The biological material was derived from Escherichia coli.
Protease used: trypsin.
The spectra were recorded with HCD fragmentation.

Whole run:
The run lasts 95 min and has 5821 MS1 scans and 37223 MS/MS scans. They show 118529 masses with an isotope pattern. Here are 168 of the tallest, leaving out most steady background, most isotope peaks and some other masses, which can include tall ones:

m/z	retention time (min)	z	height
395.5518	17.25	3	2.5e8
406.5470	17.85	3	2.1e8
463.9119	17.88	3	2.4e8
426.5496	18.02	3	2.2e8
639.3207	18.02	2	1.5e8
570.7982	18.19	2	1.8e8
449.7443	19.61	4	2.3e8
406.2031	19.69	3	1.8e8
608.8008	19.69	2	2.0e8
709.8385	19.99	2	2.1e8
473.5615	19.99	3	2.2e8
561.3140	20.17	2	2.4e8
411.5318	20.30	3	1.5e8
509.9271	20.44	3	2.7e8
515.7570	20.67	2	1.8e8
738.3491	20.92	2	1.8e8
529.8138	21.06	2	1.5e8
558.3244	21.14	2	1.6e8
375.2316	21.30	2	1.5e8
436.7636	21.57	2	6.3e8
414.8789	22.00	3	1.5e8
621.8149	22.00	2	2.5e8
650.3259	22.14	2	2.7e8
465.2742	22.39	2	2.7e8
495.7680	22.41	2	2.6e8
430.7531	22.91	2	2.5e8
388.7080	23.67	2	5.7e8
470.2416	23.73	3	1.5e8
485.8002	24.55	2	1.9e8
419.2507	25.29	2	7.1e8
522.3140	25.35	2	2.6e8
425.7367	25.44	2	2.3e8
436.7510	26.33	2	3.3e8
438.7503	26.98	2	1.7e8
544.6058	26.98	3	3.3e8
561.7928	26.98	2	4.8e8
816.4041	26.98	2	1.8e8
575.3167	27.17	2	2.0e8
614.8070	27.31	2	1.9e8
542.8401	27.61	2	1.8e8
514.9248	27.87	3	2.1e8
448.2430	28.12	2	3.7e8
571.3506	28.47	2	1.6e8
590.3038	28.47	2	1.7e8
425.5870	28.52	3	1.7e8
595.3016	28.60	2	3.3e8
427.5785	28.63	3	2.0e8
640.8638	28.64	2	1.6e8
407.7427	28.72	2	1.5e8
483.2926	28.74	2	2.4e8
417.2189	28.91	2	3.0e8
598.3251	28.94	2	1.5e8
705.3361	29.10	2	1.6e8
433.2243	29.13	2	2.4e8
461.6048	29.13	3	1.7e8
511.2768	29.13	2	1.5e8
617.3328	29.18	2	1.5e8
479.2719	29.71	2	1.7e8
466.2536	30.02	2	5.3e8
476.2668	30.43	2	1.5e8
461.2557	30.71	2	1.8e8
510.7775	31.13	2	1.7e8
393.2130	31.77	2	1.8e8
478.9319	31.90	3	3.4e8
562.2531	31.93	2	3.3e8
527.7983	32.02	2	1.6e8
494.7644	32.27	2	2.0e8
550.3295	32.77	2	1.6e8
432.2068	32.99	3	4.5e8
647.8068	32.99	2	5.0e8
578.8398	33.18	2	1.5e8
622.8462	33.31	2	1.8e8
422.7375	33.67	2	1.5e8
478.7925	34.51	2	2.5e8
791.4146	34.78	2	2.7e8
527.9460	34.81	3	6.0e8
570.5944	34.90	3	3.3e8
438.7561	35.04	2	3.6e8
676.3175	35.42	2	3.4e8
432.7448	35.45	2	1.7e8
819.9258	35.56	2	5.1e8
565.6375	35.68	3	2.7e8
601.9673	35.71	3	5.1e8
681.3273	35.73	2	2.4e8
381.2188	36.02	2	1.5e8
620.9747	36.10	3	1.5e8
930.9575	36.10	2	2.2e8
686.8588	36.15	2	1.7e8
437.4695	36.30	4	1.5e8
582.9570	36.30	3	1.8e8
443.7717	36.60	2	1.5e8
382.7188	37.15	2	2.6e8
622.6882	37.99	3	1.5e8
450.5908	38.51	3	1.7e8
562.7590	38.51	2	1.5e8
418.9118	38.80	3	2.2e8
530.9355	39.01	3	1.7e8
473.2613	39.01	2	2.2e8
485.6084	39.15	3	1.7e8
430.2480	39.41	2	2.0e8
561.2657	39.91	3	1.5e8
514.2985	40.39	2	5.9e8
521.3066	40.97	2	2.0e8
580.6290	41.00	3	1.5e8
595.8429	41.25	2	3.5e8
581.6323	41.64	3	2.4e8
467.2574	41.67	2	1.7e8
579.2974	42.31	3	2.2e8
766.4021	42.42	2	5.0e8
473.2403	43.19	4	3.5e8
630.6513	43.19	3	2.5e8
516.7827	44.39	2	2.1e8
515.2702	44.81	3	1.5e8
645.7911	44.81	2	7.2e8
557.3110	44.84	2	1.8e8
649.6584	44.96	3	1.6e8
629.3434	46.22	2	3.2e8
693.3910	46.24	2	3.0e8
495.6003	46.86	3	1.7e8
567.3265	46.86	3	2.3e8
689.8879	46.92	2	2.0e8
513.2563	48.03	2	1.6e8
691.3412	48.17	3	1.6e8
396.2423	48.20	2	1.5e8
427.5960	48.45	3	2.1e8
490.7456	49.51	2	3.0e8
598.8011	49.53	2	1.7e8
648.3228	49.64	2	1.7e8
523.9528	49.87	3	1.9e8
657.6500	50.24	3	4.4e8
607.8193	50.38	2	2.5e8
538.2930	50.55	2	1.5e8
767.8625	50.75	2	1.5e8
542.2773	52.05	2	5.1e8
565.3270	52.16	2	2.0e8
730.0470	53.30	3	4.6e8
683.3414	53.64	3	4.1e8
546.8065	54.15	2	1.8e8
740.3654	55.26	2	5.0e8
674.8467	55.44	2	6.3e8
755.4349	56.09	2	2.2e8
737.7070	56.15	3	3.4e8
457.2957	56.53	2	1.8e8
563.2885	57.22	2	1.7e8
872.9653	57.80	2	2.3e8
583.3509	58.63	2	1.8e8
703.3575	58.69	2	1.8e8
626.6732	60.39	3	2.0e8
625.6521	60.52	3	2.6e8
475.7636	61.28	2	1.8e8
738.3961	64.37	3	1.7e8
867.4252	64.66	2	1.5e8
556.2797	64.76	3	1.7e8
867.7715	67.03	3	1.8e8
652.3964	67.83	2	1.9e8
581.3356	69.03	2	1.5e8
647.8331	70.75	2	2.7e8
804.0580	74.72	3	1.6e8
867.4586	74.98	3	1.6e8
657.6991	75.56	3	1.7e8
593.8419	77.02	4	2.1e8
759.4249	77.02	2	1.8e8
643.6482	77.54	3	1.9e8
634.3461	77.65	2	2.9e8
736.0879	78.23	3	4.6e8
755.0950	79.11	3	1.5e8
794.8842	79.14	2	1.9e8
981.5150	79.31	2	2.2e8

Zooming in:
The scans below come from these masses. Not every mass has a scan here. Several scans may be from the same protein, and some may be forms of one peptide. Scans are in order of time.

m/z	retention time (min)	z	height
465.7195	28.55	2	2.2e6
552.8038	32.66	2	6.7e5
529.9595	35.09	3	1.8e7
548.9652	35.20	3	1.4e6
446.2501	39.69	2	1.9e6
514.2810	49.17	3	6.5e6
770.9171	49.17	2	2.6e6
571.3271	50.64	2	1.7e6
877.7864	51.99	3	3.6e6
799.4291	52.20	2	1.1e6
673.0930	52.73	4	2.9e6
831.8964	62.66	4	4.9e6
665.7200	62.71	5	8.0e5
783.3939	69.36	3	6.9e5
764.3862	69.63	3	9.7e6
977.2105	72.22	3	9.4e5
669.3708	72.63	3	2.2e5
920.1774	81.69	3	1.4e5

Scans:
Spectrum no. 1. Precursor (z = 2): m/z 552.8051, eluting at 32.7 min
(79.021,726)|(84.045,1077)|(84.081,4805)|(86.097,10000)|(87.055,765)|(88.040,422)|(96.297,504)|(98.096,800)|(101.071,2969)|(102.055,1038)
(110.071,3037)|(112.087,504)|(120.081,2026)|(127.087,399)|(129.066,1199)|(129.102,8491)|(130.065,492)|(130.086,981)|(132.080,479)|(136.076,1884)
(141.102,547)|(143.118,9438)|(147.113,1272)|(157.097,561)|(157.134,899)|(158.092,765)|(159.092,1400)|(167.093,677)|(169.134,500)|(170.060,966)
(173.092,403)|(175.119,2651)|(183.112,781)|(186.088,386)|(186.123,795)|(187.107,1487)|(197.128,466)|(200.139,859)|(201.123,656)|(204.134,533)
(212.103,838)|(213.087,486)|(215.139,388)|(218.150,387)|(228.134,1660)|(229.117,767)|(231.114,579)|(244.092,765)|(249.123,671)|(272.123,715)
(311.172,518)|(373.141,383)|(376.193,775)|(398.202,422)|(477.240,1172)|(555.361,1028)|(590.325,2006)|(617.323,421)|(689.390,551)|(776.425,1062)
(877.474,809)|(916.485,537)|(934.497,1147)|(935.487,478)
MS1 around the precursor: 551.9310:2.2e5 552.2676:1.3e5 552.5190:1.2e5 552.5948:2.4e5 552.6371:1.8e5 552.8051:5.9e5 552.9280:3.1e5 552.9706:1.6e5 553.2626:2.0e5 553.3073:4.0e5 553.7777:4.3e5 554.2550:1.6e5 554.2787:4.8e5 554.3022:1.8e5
Assignments:
ion	m/z
y1	175.12
y4	376.19
y5	477.24
y6	590.33
y7	689.39
y8	776.43
y9	877.47
y10	934.50
b2	228.13
y1-NH3	158.09
y10-H2O	916.49
b3-H2O	311.17
b4-H2O	398.20
a1	143.12
a2	200.14
imm L/I	86.10
imm R-NH3	112.09
Rank 1: [+57.0215]-LGTSVLTGGSR, leaning, 80%; anything else, doubtful, 20%
Source protein: Glutamate 5-kinase (proB, P0A7B7), if the peptide is right

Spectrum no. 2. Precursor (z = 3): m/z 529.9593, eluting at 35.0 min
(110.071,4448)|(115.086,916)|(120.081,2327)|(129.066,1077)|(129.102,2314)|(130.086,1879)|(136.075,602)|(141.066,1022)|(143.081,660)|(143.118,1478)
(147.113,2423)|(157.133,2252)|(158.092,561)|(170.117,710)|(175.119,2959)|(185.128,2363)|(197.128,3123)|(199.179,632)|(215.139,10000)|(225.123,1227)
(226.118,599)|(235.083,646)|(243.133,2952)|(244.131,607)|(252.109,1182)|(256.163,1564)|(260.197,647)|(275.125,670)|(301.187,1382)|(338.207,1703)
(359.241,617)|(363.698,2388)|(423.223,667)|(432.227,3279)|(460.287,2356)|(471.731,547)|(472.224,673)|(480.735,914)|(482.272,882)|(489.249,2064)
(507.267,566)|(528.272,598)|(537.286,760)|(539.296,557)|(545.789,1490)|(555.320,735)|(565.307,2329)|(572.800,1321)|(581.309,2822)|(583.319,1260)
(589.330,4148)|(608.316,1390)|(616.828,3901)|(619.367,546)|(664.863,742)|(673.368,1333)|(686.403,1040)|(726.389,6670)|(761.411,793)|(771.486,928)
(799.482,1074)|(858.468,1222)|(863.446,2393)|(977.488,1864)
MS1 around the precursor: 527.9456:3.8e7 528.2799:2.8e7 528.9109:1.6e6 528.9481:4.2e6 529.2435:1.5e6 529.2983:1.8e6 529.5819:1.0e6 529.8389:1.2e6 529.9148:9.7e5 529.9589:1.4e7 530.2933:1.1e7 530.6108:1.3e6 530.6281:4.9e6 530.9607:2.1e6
Assignments:
ion	m/z
y1	175.12
y3	359.24
y4	460.29
y5	589.33
y6	726.39
y6^2	363.70
y7	863.45
y7^2	432.23
y8	977.49
y8^2	489.25
y9^2	545.79
y10^2	581.31
y11^2	616.83
y12^2	673.37
b2	243.13
y1-NH3	158.09
y8-NH3^2	480.74
y10-NH3^2	572.80
y11-NH3^2	608.32
b2-H2O	225.12
b3-H2O	338.21
a2	215.14
int. AA-CO	115.09
int. AA	143.08
int. LA-CO	157.13
int. LA	185.13
int. NH	252.11
int. LAA	256.16
int. HH	275.13
imm H	110.07
Rank 1: ELLAALNHHETALR, confident, 99%
Source protein: Porphobilinogen deaminase (hemC, Q8XAP3)

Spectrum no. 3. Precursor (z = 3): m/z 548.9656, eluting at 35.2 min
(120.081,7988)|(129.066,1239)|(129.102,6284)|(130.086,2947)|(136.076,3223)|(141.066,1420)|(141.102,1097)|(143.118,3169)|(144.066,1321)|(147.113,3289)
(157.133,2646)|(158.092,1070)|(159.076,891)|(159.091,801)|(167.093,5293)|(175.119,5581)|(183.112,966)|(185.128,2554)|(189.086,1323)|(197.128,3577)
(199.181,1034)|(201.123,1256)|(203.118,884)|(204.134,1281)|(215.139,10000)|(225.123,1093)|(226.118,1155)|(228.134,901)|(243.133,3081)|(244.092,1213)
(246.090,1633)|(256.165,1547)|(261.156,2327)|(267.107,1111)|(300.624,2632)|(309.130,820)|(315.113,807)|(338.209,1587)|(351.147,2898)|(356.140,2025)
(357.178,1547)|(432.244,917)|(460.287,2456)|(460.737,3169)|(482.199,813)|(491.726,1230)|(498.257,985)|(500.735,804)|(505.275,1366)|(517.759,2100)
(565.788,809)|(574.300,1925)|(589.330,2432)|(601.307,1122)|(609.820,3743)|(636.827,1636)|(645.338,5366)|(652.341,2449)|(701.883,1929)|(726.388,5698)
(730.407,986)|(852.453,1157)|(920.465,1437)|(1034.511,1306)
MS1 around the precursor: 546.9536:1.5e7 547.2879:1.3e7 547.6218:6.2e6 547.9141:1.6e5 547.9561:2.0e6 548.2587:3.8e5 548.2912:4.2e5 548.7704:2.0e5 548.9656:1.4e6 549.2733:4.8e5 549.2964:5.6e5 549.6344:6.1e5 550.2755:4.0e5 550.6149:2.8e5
Relative to scan 2, the neutral mass is about 57.02 Da heavier. Shared peaks include scan 2's b2, y1, y4, y5 and y6. Shifted by that mass, divided by the ion's charge: that scan's y7 to 920.47, y7^2 to 460.74, y8 to 1034.51, y8^2 to 517.76, y9^2 to 574.30.
Assignments:
ion	m/z
y1	175.12
y4	460.29
y5	589.33
y6	726.39
y7	920.47
y7^2	460.74
y8	1034.51
y8^2	517.76
y9^2	574.30
y10^2	609.82
y11^2	645.34
y12^2	701.88
b2	243.13
y1-NH3	158.09
y9-NH3^2	565.79
y10-NH3^2	601.31
y11-NH3^2	636.83
b2-H2O	225.12
b3-H2O	338.21
a2	215.14
int. LA-CO	157.13
int. LA	185.13
int. LN	228.13
int. LAA	256.17
int. HE	267.11
int. NH[+57.0215]	309.13
Rank 1: ELLAALNH[+57.0215]HETALR, fairly confident, 90%
Source protein: Porphobilinogen deaminase (hemC, Q8XAP3)

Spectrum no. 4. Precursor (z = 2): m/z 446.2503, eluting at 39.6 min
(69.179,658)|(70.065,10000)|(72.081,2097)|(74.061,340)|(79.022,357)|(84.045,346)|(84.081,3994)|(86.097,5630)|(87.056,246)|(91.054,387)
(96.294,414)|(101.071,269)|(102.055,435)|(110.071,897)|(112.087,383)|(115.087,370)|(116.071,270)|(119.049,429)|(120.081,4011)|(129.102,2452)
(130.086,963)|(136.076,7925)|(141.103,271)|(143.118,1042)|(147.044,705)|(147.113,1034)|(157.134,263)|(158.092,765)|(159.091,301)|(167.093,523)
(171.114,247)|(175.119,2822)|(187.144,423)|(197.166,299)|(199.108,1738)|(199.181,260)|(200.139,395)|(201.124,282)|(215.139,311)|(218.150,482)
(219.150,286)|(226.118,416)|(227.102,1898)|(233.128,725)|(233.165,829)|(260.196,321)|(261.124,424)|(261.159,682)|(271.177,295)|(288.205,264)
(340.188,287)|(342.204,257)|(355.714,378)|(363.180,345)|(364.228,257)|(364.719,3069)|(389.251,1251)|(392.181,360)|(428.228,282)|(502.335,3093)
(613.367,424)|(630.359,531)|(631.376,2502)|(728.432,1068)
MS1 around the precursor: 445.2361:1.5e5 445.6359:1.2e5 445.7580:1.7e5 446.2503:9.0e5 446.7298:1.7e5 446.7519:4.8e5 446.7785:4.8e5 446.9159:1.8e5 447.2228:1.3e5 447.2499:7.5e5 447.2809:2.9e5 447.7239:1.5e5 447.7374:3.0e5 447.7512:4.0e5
Assignments:
ion	m/z
y1	175.12
y2	288.21
y3	389.25
y4	502.34
y5	631.38
y6	728.43
y6^2	364.72
b2	261.12
y1-NH3	158.09
y2-NH3	271.18
y5-H2O	613.37
y6-H2O^2	355.71
a2	233.13
int. LT-CO	187.14
int. PQ[+0.9840]-CO	199.11
int. LT	215.14
int. PQ[+0.9840]	227.10
int. PQ[+0.9840]L	340.19
imm P	70.07
imm T	74.06
imm L/I	86.10
imm R-NH3	112.09
imm Y	136.08
Rank 1: YPQ[+0.9840]LTIR, confident, 99%
Source protein: Formate acetyltransferase 1 (pflB, P09373) (or a close relative)

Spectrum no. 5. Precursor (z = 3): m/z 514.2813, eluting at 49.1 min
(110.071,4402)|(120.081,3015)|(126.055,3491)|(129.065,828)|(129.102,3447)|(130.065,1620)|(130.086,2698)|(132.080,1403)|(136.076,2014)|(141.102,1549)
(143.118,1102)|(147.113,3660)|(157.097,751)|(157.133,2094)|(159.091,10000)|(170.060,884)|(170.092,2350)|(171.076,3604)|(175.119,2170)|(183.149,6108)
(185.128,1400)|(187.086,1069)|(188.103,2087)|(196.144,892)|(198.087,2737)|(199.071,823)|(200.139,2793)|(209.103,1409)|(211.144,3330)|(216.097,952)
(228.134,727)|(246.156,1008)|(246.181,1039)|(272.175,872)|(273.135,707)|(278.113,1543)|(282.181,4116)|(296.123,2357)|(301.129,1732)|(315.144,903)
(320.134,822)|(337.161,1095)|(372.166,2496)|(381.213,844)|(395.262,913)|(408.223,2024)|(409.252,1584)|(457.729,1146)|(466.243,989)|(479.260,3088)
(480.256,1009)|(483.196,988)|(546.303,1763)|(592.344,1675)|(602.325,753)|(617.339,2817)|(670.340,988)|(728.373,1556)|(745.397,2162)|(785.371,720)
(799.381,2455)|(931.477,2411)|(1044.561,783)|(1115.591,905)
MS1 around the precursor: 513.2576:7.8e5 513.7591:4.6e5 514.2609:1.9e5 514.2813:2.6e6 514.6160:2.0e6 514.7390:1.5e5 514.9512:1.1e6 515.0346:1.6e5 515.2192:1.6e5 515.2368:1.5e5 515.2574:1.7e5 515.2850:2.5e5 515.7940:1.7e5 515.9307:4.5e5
Assignments:
ion	m/z
y1	147.11
y2	246.18
y4	546.30
y5	617.34
y6	745.40
y7	931.48
y7^2	466.24
y8	1044.56
y9	1115.59
b2	216.10
y1-H2O	129.10
y1-NH3	130.09
y6-NH3	728.37
y7-NH3^2	457.73
b2-H2O	198.09
b2-NH3	199.07
b3-NH3	296.12
b4-H2O	408.22
b5-H2O	479.26
b6-H2O	592.34
a2	188.10
int. LA-CO	157.13
int. PL-CO	183.15
int. LA	185.13
int. AH	209.10
int. PL	211.14
int. HY-CO	273.14
int. PLA	282.18
int. HY	301.13
int. WQ	315.14
int. QAH	337.16
int. AHY	372.17
int. PLAL	395.26
imm H	110.07
imm Y	136.08
imm W	159.09
Rank 1: QSPLALWQAHYVK, confident, 99%
Source protein: Porphobilinogen deaminase (hemC, Q8XAP3)

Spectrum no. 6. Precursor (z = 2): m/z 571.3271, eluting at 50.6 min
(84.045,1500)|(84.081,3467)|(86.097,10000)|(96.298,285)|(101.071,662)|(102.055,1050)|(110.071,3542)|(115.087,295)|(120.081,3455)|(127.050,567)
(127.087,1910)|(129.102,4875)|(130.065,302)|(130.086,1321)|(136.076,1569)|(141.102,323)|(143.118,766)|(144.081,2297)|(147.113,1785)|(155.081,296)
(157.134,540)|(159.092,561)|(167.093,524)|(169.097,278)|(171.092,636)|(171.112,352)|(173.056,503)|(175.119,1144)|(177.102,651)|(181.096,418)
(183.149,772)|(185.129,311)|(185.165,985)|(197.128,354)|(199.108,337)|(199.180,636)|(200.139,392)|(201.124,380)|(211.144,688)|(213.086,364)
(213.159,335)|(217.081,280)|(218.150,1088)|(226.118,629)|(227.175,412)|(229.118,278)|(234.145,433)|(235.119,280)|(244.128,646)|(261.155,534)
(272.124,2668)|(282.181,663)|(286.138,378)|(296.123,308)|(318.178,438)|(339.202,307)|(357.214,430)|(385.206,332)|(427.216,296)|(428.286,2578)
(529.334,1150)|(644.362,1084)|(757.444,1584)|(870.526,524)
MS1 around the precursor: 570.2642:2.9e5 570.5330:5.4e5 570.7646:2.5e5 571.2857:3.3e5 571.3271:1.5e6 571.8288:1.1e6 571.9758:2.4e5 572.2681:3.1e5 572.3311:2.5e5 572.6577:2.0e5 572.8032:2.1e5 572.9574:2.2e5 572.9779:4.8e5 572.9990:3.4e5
Assignments:
ion	m/z
y1	147.11
y2	218.15
y4	428.29
y5	529.33
y6	644.36
y7	757.44
y8	870.53
b2	173.06
b3	272.12
b4	385.21
y1-H2O	129.10
y1-NH3	130.09
y2-H2O	200.14
y2-NH3	201.12
a3	244.13
a4	357.21
int. PLA	282.18
int. LDTP	427.22
imm K-NH3	84.08
imm L/I	86.10
Rank 1: GDVILDTPLAK, confident, 99%
Source protein: Porphobilinogen deaminase (hemC, Q8XAP3)

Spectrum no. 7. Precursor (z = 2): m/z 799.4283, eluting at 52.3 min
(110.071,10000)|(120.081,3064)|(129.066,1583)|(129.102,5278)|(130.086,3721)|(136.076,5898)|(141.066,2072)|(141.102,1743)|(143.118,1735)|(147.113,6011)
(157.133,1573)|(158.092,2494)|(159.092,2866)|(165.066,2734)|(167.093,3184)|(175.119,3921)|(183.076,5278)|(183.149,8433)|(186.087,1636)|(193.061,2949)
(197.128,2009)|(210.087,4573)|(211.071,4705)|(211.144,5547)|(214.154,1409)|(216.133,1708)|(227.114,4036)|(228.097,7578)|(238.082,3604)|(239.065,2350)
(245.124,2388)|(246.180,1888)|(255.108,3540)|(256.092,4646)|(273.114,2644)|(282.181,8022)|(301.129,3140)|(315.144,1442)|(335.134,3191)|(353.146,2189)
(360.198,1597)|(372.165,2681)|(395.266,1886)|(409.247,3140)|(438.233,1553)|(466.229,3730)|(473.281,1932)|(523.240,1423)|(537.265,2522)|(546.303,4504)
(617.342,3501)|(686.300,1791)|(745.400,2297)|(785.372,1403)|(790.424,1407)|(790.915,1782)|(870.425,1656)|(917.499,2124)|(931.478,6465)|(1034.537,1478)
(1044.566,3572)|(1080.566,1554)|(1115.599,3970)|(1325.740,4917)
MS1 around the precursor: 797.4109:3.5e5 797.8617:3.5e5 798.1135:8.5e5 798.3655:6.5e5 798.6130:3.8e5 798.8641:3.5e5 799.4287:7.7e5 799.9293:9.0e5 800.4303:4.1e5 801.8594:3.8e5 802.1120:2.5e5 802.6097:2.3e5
Compared with scan 5, the neutral mass is about 57.02 Da heavier. Shared peaks include scan 5's y1, y2, y4, y5, y6, y7, y8 and y9.
Assignments:
ion	m/z
y1	147.11
y2	246.18
y3	409.25
y4	546.30
y5	617.34
y6	745.40
y7	931.48
y8	1044.57
y9	1115.60
y11	1325.74
b1	186.09
y1-H2O	129.10
y1-NH3	130.09
b2-H2O	255.11
b2-NH3	256.09
b3-NH3	353.15
b4-NH3	466.23
b5-NH3	537.27
b9-H2O	1034.54
a1	158.09
a2	245.12
precursor-H2O^2	790.42
precursor-NH3^2	790.92
int. PL-CO	183.15
int. PL	211.14
int. PLA	282.18
int. HY	301.13
int. WQ	315.14
int. AHY	372.17
int. PLAL	395.27
int. WQAH	523.24
imm H	110.07
imm Y	136.08
imm W	159.09
Rank 1: [+57.0215]-QSPLALWQAHYVK, leaning, 75%; anything else, doubtful, 25%
Source protein: Porphobilinogen deaminase (hemC, Q8XAP3), if the peptide is right

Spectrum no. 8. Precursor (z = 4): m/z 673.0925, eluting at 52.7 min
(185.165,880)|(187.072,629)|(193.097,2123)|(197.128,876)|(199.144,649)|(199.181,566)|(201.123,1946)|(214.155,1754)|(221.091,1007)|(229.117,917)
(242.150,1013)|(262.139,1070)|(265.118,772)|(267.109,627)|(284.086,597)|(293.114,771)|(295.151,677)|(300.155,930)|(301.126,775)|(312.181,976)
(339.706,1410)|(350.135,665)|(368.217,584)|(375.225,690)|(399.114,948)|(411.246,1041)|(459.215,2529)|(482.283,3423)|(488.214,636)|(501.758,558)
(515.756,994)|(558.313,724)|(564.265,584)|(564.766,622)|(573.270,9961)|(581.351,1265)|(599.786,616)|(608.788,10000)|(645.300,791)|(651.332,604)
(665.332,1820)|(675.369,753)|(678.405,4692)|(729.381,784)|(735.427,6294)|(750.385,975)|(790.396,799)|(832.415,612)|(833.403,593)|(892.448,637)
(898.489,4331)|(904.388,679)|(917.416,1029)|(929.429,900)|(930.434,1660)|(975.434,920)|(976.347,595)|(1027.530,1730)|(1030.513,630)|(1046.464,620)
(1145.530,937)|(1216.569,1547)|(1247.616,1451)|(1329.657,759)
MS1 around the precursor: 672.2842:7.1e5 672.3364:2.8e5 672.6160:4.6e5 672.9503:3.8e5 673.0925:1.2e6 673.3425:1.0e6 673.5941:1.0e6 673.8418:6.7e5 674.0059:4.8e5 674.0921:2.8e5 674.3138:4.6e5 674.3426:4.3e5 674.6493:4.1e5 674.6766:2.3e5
Assignments:
ion	m/z
y2	312.18
y3	411.25
y4	482.28
y5	581.35
y6	678.41
y6^2	339.71
y7	735.43
y7^2	368.22
y8	898.49
y9	1027.53
y11	1247.62
b2	242.15
b8	917.42
b8^2	459.22
b9	1030.51
b9^2	515.76
b10	1145.53
b10^2	573.27
b11	1216.57
b11^2	608.79
b12	1329.66
b12^2	665.33
b14^2	750.39
y2-NH3	295.15
b10-H2O^2	564.27
b11-H2O^2	599.79
a2	214.16
int. DA	187.07
int. GY-CO	193.10
int. PV	197.13
int. ID-CO	201.12
int. GY	221.09
int. ID	229.12
int. YE-CO	265.12
int. YE	293.11
int. IDA	300.16
int. GYE	350.14
b10-H2O^2 isotope	564.77
Rank 1: [+57.0215]-IAGHHSQEIDAILGYEYGPVAVHR, tentative, 55%; IAGHH[+57.0215]SQEIDAILGYEYGPVAVHR, doubtful, 10%; IAGH[+57.0215]HSQEIDAILGYEYGPVAVHR, doubtful, 10%; anything else, doubtful, 25%
Source protein: Glutamate 5-kinase (proB, P0A7B7), if the peptide is right

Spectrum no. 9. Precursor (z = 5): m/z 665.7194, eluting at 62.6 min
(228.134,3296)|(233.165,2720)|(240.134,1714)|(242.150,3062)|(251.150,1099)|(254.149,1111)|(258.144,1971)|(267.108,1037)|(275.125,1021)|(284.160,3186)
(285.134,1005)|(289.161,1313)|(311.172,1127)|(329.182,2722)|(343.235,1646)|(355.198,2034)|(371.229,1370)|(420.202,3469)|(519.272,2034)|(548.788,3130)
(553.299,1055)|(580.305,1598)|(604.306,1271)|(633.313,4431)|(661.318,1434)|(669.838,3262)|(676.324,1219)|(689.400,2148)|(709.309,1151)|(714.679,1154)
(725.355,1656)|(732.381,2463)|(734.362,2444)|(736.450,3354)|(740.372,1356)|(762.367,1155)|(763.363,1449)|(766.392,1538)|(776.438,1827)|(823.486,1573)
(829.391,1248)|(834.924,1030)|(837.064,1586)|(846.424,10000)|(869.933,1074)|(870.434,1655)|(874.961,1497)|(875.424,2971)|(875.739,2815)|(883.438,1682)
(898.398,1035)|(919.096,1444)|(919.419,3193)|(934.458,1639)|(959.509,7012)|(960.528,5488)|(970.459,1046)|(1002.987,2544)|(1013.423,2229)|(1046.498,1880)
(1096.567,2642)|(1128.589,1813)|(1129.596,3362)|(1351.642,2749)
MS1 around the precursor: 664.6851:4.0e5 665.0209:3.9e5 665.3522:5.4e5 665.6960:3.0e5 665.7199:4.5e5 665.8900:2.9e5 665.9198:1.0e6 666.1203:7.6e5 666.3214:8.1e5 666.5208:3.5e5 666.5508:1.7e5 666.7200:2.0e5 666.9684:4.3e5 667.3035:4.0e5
Assignments:
ion	m/z
y2	289.16
y3	420.20
y4	519.27
y5	633.31
y6	732.38
y7	846.42
y8	959.51
y9	1096.57
y9^2	548.79
y12^2	669.84
y13^2	734.36
y16^2	869.93
y17^2	934.46
y18^2	1002.99
y19^3	714.68
y22^3	837.06
b3	329.18
y10-NH3^2	604.31
y12-NH3^2	661.32
y13-H2O^2	725.36
b3-H2O	311.17
b6-NH3	553.30
int. NL	228.13
int. LAG	242.15
int. HL	251.15
int. HE	267.11
int. HH	275.13
int. FH	285.13
y16^2 isotope	870.43
Rank 1: TNLAGLMDGYFHHEASIEGGQHLNVNVMNR, confident, 99%
Source protein: Formate acetyltransferase 1 (pflB, P09373)

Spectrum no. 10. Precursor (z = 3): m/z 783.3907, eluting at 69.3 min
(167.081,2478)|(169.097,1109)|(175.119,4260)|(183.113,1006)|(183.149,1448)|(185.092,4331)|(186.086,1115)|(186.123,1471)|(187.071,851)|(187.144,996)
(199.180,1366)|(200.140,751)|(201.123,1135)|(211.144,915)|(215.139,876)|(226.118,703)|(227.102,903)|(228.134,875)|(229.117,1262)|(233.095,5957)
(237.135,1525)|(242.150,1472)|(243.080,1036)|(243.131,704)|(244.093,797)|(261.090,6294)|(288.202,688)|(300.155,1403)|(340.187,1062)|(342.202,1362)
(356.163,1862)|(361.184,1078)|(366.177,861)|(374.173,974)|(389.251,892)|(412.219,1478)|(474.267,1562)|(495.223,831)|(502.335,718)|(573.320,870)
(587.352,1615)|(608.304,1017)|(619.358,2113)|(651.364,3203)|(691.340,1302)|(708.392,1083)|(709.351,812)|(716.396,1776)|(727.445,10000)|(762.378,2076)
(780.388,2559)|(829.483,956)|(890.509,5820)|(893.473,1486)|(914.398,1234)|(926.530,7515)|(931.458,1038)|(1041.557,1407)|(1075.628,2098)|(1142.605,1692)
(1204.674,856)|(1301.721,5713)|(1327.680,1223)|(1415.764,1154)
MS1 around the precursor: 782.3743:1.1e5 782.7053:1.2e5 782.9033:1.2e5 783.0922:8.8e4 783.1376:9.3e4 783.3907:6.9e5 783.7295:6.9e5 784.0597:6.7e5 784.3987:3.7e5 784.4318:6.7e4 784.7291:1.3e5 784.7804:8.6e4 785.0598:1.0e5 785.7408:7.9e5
Compared with scan 4, the neutral mass is about 1456.66 Da heavier. Shared peaks include that scan's y1, y2, y3 and y4.
Assignments:
ion	m/z
y1	175.12
y2	288.20
y3	389.25
y4	502.34
y6	727.45
y7	890.51
y8	1075.63
y9	1204.67
y10	1301.72
y10^2	651.36
y11	1415.76
y11^2	708.39
y15^2	931.46
b2	261.09
b3	374.17
y3-H2O^2	186.12
b2-H2O	243.08
b3-H2O	356.16
a2	233.10
int. DA	187.07
int. LT-CO	187.14
int. LD-CO	201.12
int. LT	215.14
int. PQ	226.12
int. PE	227.10
int. LD	229.12
int. QL	242.15
int. EN	244.09
int. LDA	300.16
int. LLD	342.20
int. PEK[+57.0215]	412.22
Rank 1: EMLLDAMENPEK[+57.0215]YPQLTIR, leaning, 75%; anything else, doubtful, 25%
Source protein: Formate acetyltransferase 1 (pflB, P09373), if the peptide is right

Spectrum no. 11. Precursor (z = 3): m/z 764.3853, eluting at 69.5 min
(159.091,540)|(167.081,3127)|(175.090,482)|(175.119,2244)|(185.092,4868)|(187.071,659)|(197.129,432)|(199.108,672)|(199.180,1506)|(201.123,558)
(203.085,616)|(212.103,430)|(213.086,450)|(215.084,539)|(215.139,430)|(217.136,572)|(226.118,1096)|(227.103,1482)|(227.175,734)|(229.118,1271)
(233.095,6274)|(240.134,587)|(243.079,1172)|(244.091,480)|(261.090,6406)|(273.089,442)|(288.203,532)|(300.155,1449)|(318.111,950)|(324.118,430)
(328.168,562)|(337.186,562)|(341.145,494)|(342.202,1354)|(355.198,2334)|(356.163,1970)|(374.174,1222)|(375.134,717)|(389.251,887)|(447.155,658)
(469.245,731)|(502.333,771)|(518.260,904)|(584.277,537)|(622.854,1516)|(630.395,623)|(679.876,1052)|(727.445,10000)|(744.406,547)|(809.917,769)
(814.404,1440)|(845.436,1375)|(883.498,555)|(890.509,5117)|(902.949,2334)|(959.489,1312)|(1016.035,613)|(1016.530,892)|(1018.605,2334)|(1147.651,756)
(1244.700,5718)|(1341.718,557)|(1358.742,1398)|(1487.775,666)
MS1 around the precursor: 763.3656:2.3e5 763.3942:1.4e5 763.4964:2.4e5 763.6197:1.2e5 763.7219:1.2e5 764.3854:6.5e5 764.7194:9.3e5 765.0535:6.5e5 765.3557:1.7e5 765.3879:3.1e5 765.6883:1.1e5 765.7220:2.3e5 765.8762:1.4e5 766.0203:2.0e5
Relative to scan 4, this peptide measures about 1399.65 Da heavier. The peaks in common include scan 4's y1, y2, y3 and y4.
Assignments:
ion	m/z
y1	175.12
y2	288.20
y3	389.25
y4	502.33
y5	630.40
y6	727.45
y7	890.51
y8	1018.61
y9	1147.65
y10	1244.70
y10^2	622.85
y11	1358.74
y11^2	679.88
y12	1487.78
y13^2	809.92
y14^2	845.44
y15^2	902.95
y16^2	959.49
y17^2	1016.04
b2	261.09
b3	374.17
y11-NH3	1341.72
b2-H2O	243.08
b3-H2O	356.16
b4-H2O	469.25
b5-H2O	584.28
a2	233.10
int. AM-CO	175.09
int. DA	187.07
int. LT-H2O	197.13
int. PE-CO	199.11
int. LL-CO	199.18
int. LD-CO	201.12
int. AM	203.09
int. NP	212.10
int. LT	215.14
int. PQ	226.12
int. PE	227.10
int. LL	227.18
int. LD	229.12
int. EN	244.09
int. LDA	300.16
int. DAM	318.11
int. PEK-H2O	337.19
int. ENP	341.15
int. LLD	342.20
int. PEK	355.20
int. MEN	375.13
int. DAME	447.16
int. PEKY	518.26
y17^2 isotope	1016.53
Rank 1: EMLLDAMENPEKYPQLTIR, confident, 99%
Source protein: Formate acetyltransferase 1 (pflB, P09373)

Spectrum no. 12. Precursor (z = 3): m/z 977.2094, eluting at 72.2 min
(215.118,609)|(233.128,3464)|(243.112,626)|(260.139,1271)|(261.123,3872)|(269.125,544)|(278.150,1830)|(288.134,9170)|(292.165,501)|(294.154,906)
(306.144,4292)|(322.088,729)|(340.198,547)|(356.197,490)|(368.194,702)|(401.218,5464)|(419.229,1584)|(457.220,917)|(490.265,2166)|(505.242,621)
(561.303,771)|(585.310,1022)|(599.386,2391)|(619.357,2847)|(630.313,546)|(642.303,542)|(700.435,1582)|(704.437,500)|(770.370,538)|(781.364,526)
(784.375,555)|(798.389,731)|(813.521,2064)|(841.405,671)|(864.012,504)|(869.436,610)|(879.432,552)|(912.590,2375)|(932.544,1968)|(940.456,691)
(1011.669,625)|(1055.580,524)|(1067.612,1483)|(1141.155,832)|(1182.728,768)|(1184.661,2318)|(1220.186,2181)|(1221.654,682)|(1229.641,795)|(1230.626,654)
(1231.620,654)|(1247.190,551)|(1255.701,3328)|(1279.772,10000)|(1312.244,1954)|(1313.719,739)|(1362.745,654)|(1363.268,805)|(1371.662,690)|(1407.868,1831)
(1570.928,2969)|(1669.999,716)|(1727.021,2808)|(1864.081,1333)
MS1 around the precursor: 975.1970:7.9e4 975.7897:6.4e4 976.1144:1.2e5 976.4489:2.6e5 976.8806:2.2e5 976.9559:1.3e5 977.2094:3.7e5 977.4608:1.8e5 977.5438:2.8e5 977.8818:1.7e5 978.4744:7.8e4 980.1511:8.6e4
Assignments: none
Rank 1: no peptide assigned

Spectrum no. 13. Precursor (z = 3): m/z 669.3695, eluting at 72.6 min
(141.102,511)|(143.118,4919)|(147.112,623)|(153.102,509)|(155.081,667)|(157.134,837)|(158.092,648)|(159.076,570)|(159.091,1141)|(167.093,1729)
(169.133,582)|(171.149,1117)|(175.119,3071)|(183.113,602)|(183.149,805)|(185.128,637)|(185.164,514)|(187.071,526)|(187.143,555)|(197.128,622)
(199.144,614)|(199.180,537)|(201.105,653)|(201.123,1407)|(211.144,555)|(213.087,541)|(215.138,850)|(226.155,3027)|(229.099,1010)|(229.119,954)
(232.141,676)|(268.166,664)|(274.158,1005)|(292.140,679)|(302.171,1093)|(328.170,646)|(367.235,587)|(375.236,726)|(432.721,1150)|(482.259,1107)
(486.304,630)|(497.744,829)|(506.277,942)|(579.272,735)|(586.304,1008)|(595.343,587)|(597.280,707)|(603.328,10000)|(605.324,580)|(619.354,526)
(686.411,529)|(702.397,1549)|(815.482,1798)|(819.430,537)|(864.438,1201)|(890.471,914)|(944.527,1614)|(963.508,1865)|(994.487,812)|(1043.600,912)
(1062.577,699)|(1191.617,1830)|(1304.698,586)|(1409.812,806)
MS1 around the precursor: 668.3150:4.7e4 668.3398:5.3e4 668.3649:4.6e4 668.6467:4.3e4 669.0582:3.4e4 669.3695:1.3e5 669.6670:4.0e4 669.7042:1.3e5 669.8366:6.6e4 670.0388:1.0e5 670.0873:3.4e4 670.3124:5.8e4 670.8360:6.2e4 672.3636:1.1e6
Assignments:
ion	m/z
y1	175.12
y3	375.24
y4	506.28
y5	603.33
y5^2	302.17
y6	702.40
y7	815.48
y8	944.53
y9	1043.60
y13	1409.81
b5	597.28
b8	864.44
b8^2	432.72
b9	963.51
b9^2	482.26
b10	1062.58
b11	1191.62
b12	1304.70
y1-NH3	158.09
y5-NH3	586.30
b5-H2O	579.27
a1	143.12
a2	274.16
int. PG	155.08
int. AS	159.08
int. VP-CO	169.13
int. VV-CO	171.15
int. VT-H2O	183.11
int. VP	197.13
int. VV	199.14
int. PM-CO	201.11
int. VT	201.12
int. PM	229.10
int. VE	229.12
int. PGL	268.17
int. HPG	292.14
int. VPM	328.17
int. PGLV	367.24
int. PGLVVE	595.34
Rank 1: [+57.0215]-LMASHPGLVVELVPMVTR, tentative, 40%; LMASH[+57.0215]PGLVVELVPMVTR, doubtful, 25%; anything else, doubtful, 35%
Source protein: Porphobilinogen deaminase (hemC, Q8XAP3), if the peptide is right

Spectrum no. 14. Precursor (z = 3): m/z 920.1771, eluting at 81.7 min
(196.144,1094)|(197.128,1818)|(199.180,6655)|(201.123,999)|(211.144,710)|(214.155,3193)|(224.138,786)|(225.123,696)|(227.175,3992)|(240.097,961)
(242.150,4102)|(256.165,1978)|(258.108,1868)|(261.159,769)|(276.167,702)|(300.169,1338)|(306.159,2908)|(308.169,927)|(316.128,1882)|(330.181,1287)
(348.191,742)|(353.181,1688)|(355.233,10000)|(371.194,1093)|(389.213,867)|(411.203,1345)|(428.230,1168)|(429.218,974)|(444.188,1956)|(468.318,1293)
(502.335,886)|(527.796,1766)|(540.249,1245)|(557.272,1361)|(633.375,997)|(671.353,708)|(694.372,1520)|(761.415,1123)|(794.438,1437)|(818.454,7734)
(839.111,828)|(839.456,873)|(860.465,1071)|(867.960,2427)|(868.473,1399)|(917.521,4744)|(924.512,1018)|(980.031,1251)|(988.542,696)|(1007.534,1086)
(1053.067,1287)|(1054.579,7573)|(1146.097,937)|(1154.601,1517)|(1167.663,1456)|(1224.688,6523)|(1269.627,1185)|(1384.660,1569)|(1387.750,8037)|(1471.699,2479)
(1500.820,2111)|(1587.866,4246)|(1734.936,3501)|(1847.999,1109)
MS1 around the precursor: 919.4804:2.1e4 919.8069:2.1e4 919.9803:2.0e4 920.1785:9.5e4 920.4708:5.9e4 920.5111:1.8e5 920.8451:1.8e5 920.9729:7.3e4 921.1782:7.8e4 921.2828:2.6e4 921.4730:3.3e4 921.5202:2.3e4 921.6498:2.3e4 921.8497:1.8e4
Assignments:
ion	m/z
y2	276.17
y4	502.34
y5	633.38
y7	818.45
y8	917.52
y9	1054.58
y9^2	527.80
y10	1167.66
y11	1224.69
y12	1387.75
y12^2	694.37
y14	1587.87
y14^2	794.44
y15	1734.94
y16^2	924.51
y17^2	988.54
y18^2	1053.07
y19^2	1146.10
b2	227.18
b3	355.23
b4	468.32
y17-NH3^2	980.03
a2	199.18
int. SI	201.12
int. IQ-CO	214.16
int. EQ-H2O	240.10
int. IQ	242.15
int. EQ	258.11
int. LF	261.16
int. LW	300.17
int. GIH	308.17
int. WE	316.13
int. LFS-H2O	330.18
int. LFS	348.19
int. EQL-H2O	353.18
int. EQL	371.19
int. QLW	428.23
int. WEQ	444.19
int. QLWE	557.27
Rank 1: LIQLWEQLFSIYGIHVGQMLLTR, confident, 99%
Source protein: Glutamate 5-kinase (proB, P0A7B7)

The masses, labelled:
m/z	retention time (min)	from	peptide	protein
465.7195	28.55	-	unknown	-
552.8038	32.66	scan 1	[+57.0215]-LGTSVLTGGSR (uncertain)	proB, if the peptide is right
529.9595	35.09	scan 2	ELLAALNHHETALR	hemC
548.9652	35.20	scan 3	ELLAALNH[+57.0215]HETALR	hemC
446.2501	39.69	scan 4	YPQ[+0.9840]LTIR	pflB (or a close relative)
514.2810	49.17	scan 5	QSPLALWQAHYVK	hemC
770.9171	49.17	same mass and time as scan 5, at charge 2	QSPLALWQAHYVK	hemC
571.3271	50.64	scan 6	GDVILDTPLAK	hemC
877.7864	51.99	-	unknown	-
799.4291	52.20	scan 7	[+57.0215]-QSPLALWQAHYVK (uncertain)	hemC, if the peptide is right
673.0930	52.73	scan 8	[+57.0215]-IAGHHSQEIDAILGYEYGPVAVHR (uncertain)	proB, if the peptide is right
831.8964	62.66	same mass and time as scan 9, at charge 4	TNLAGLMDGYFHHEASIEGGQHLNVNVMNR	pflB
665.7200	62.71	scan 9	TNLAGLMDGYFHHEASIEGGQHLNVNVMNR	pflB
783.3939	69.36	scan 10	EMLLDAMENPEK[+57.0215]YPQLTIR (uncertain)	pflB, if the peptide is right
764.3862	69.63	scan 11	EMLLDAMENPEKYPQLTIR	pflB
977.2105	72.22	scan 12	unknown	-
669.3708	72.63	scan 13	[+57.0215]-LMASHPGLVVELVPMVTR (only a guess)	hemC, if the peptide is right
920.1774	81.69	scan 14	LIQLWEQLFSIYGIHVGQMLLTR	proB

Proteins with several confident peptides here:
- Scans 2, 3, 5 and 6: 3 peptides of Porphobilinogen deaminase (hemC, Q8XAP3). These scans cover residues 12-24, 45-55 and 214-227 of its 313 residues. Scans 7 and 13 may belong here too.
- Scans 4, 9 and 11: 3 peptides of Formate acetyltransferase 1 (pflB, P09373). These scans cover residues 684-732 of its 760 residues. 1 of the peptides could also come from a close relative. Scan 10 may belong here too.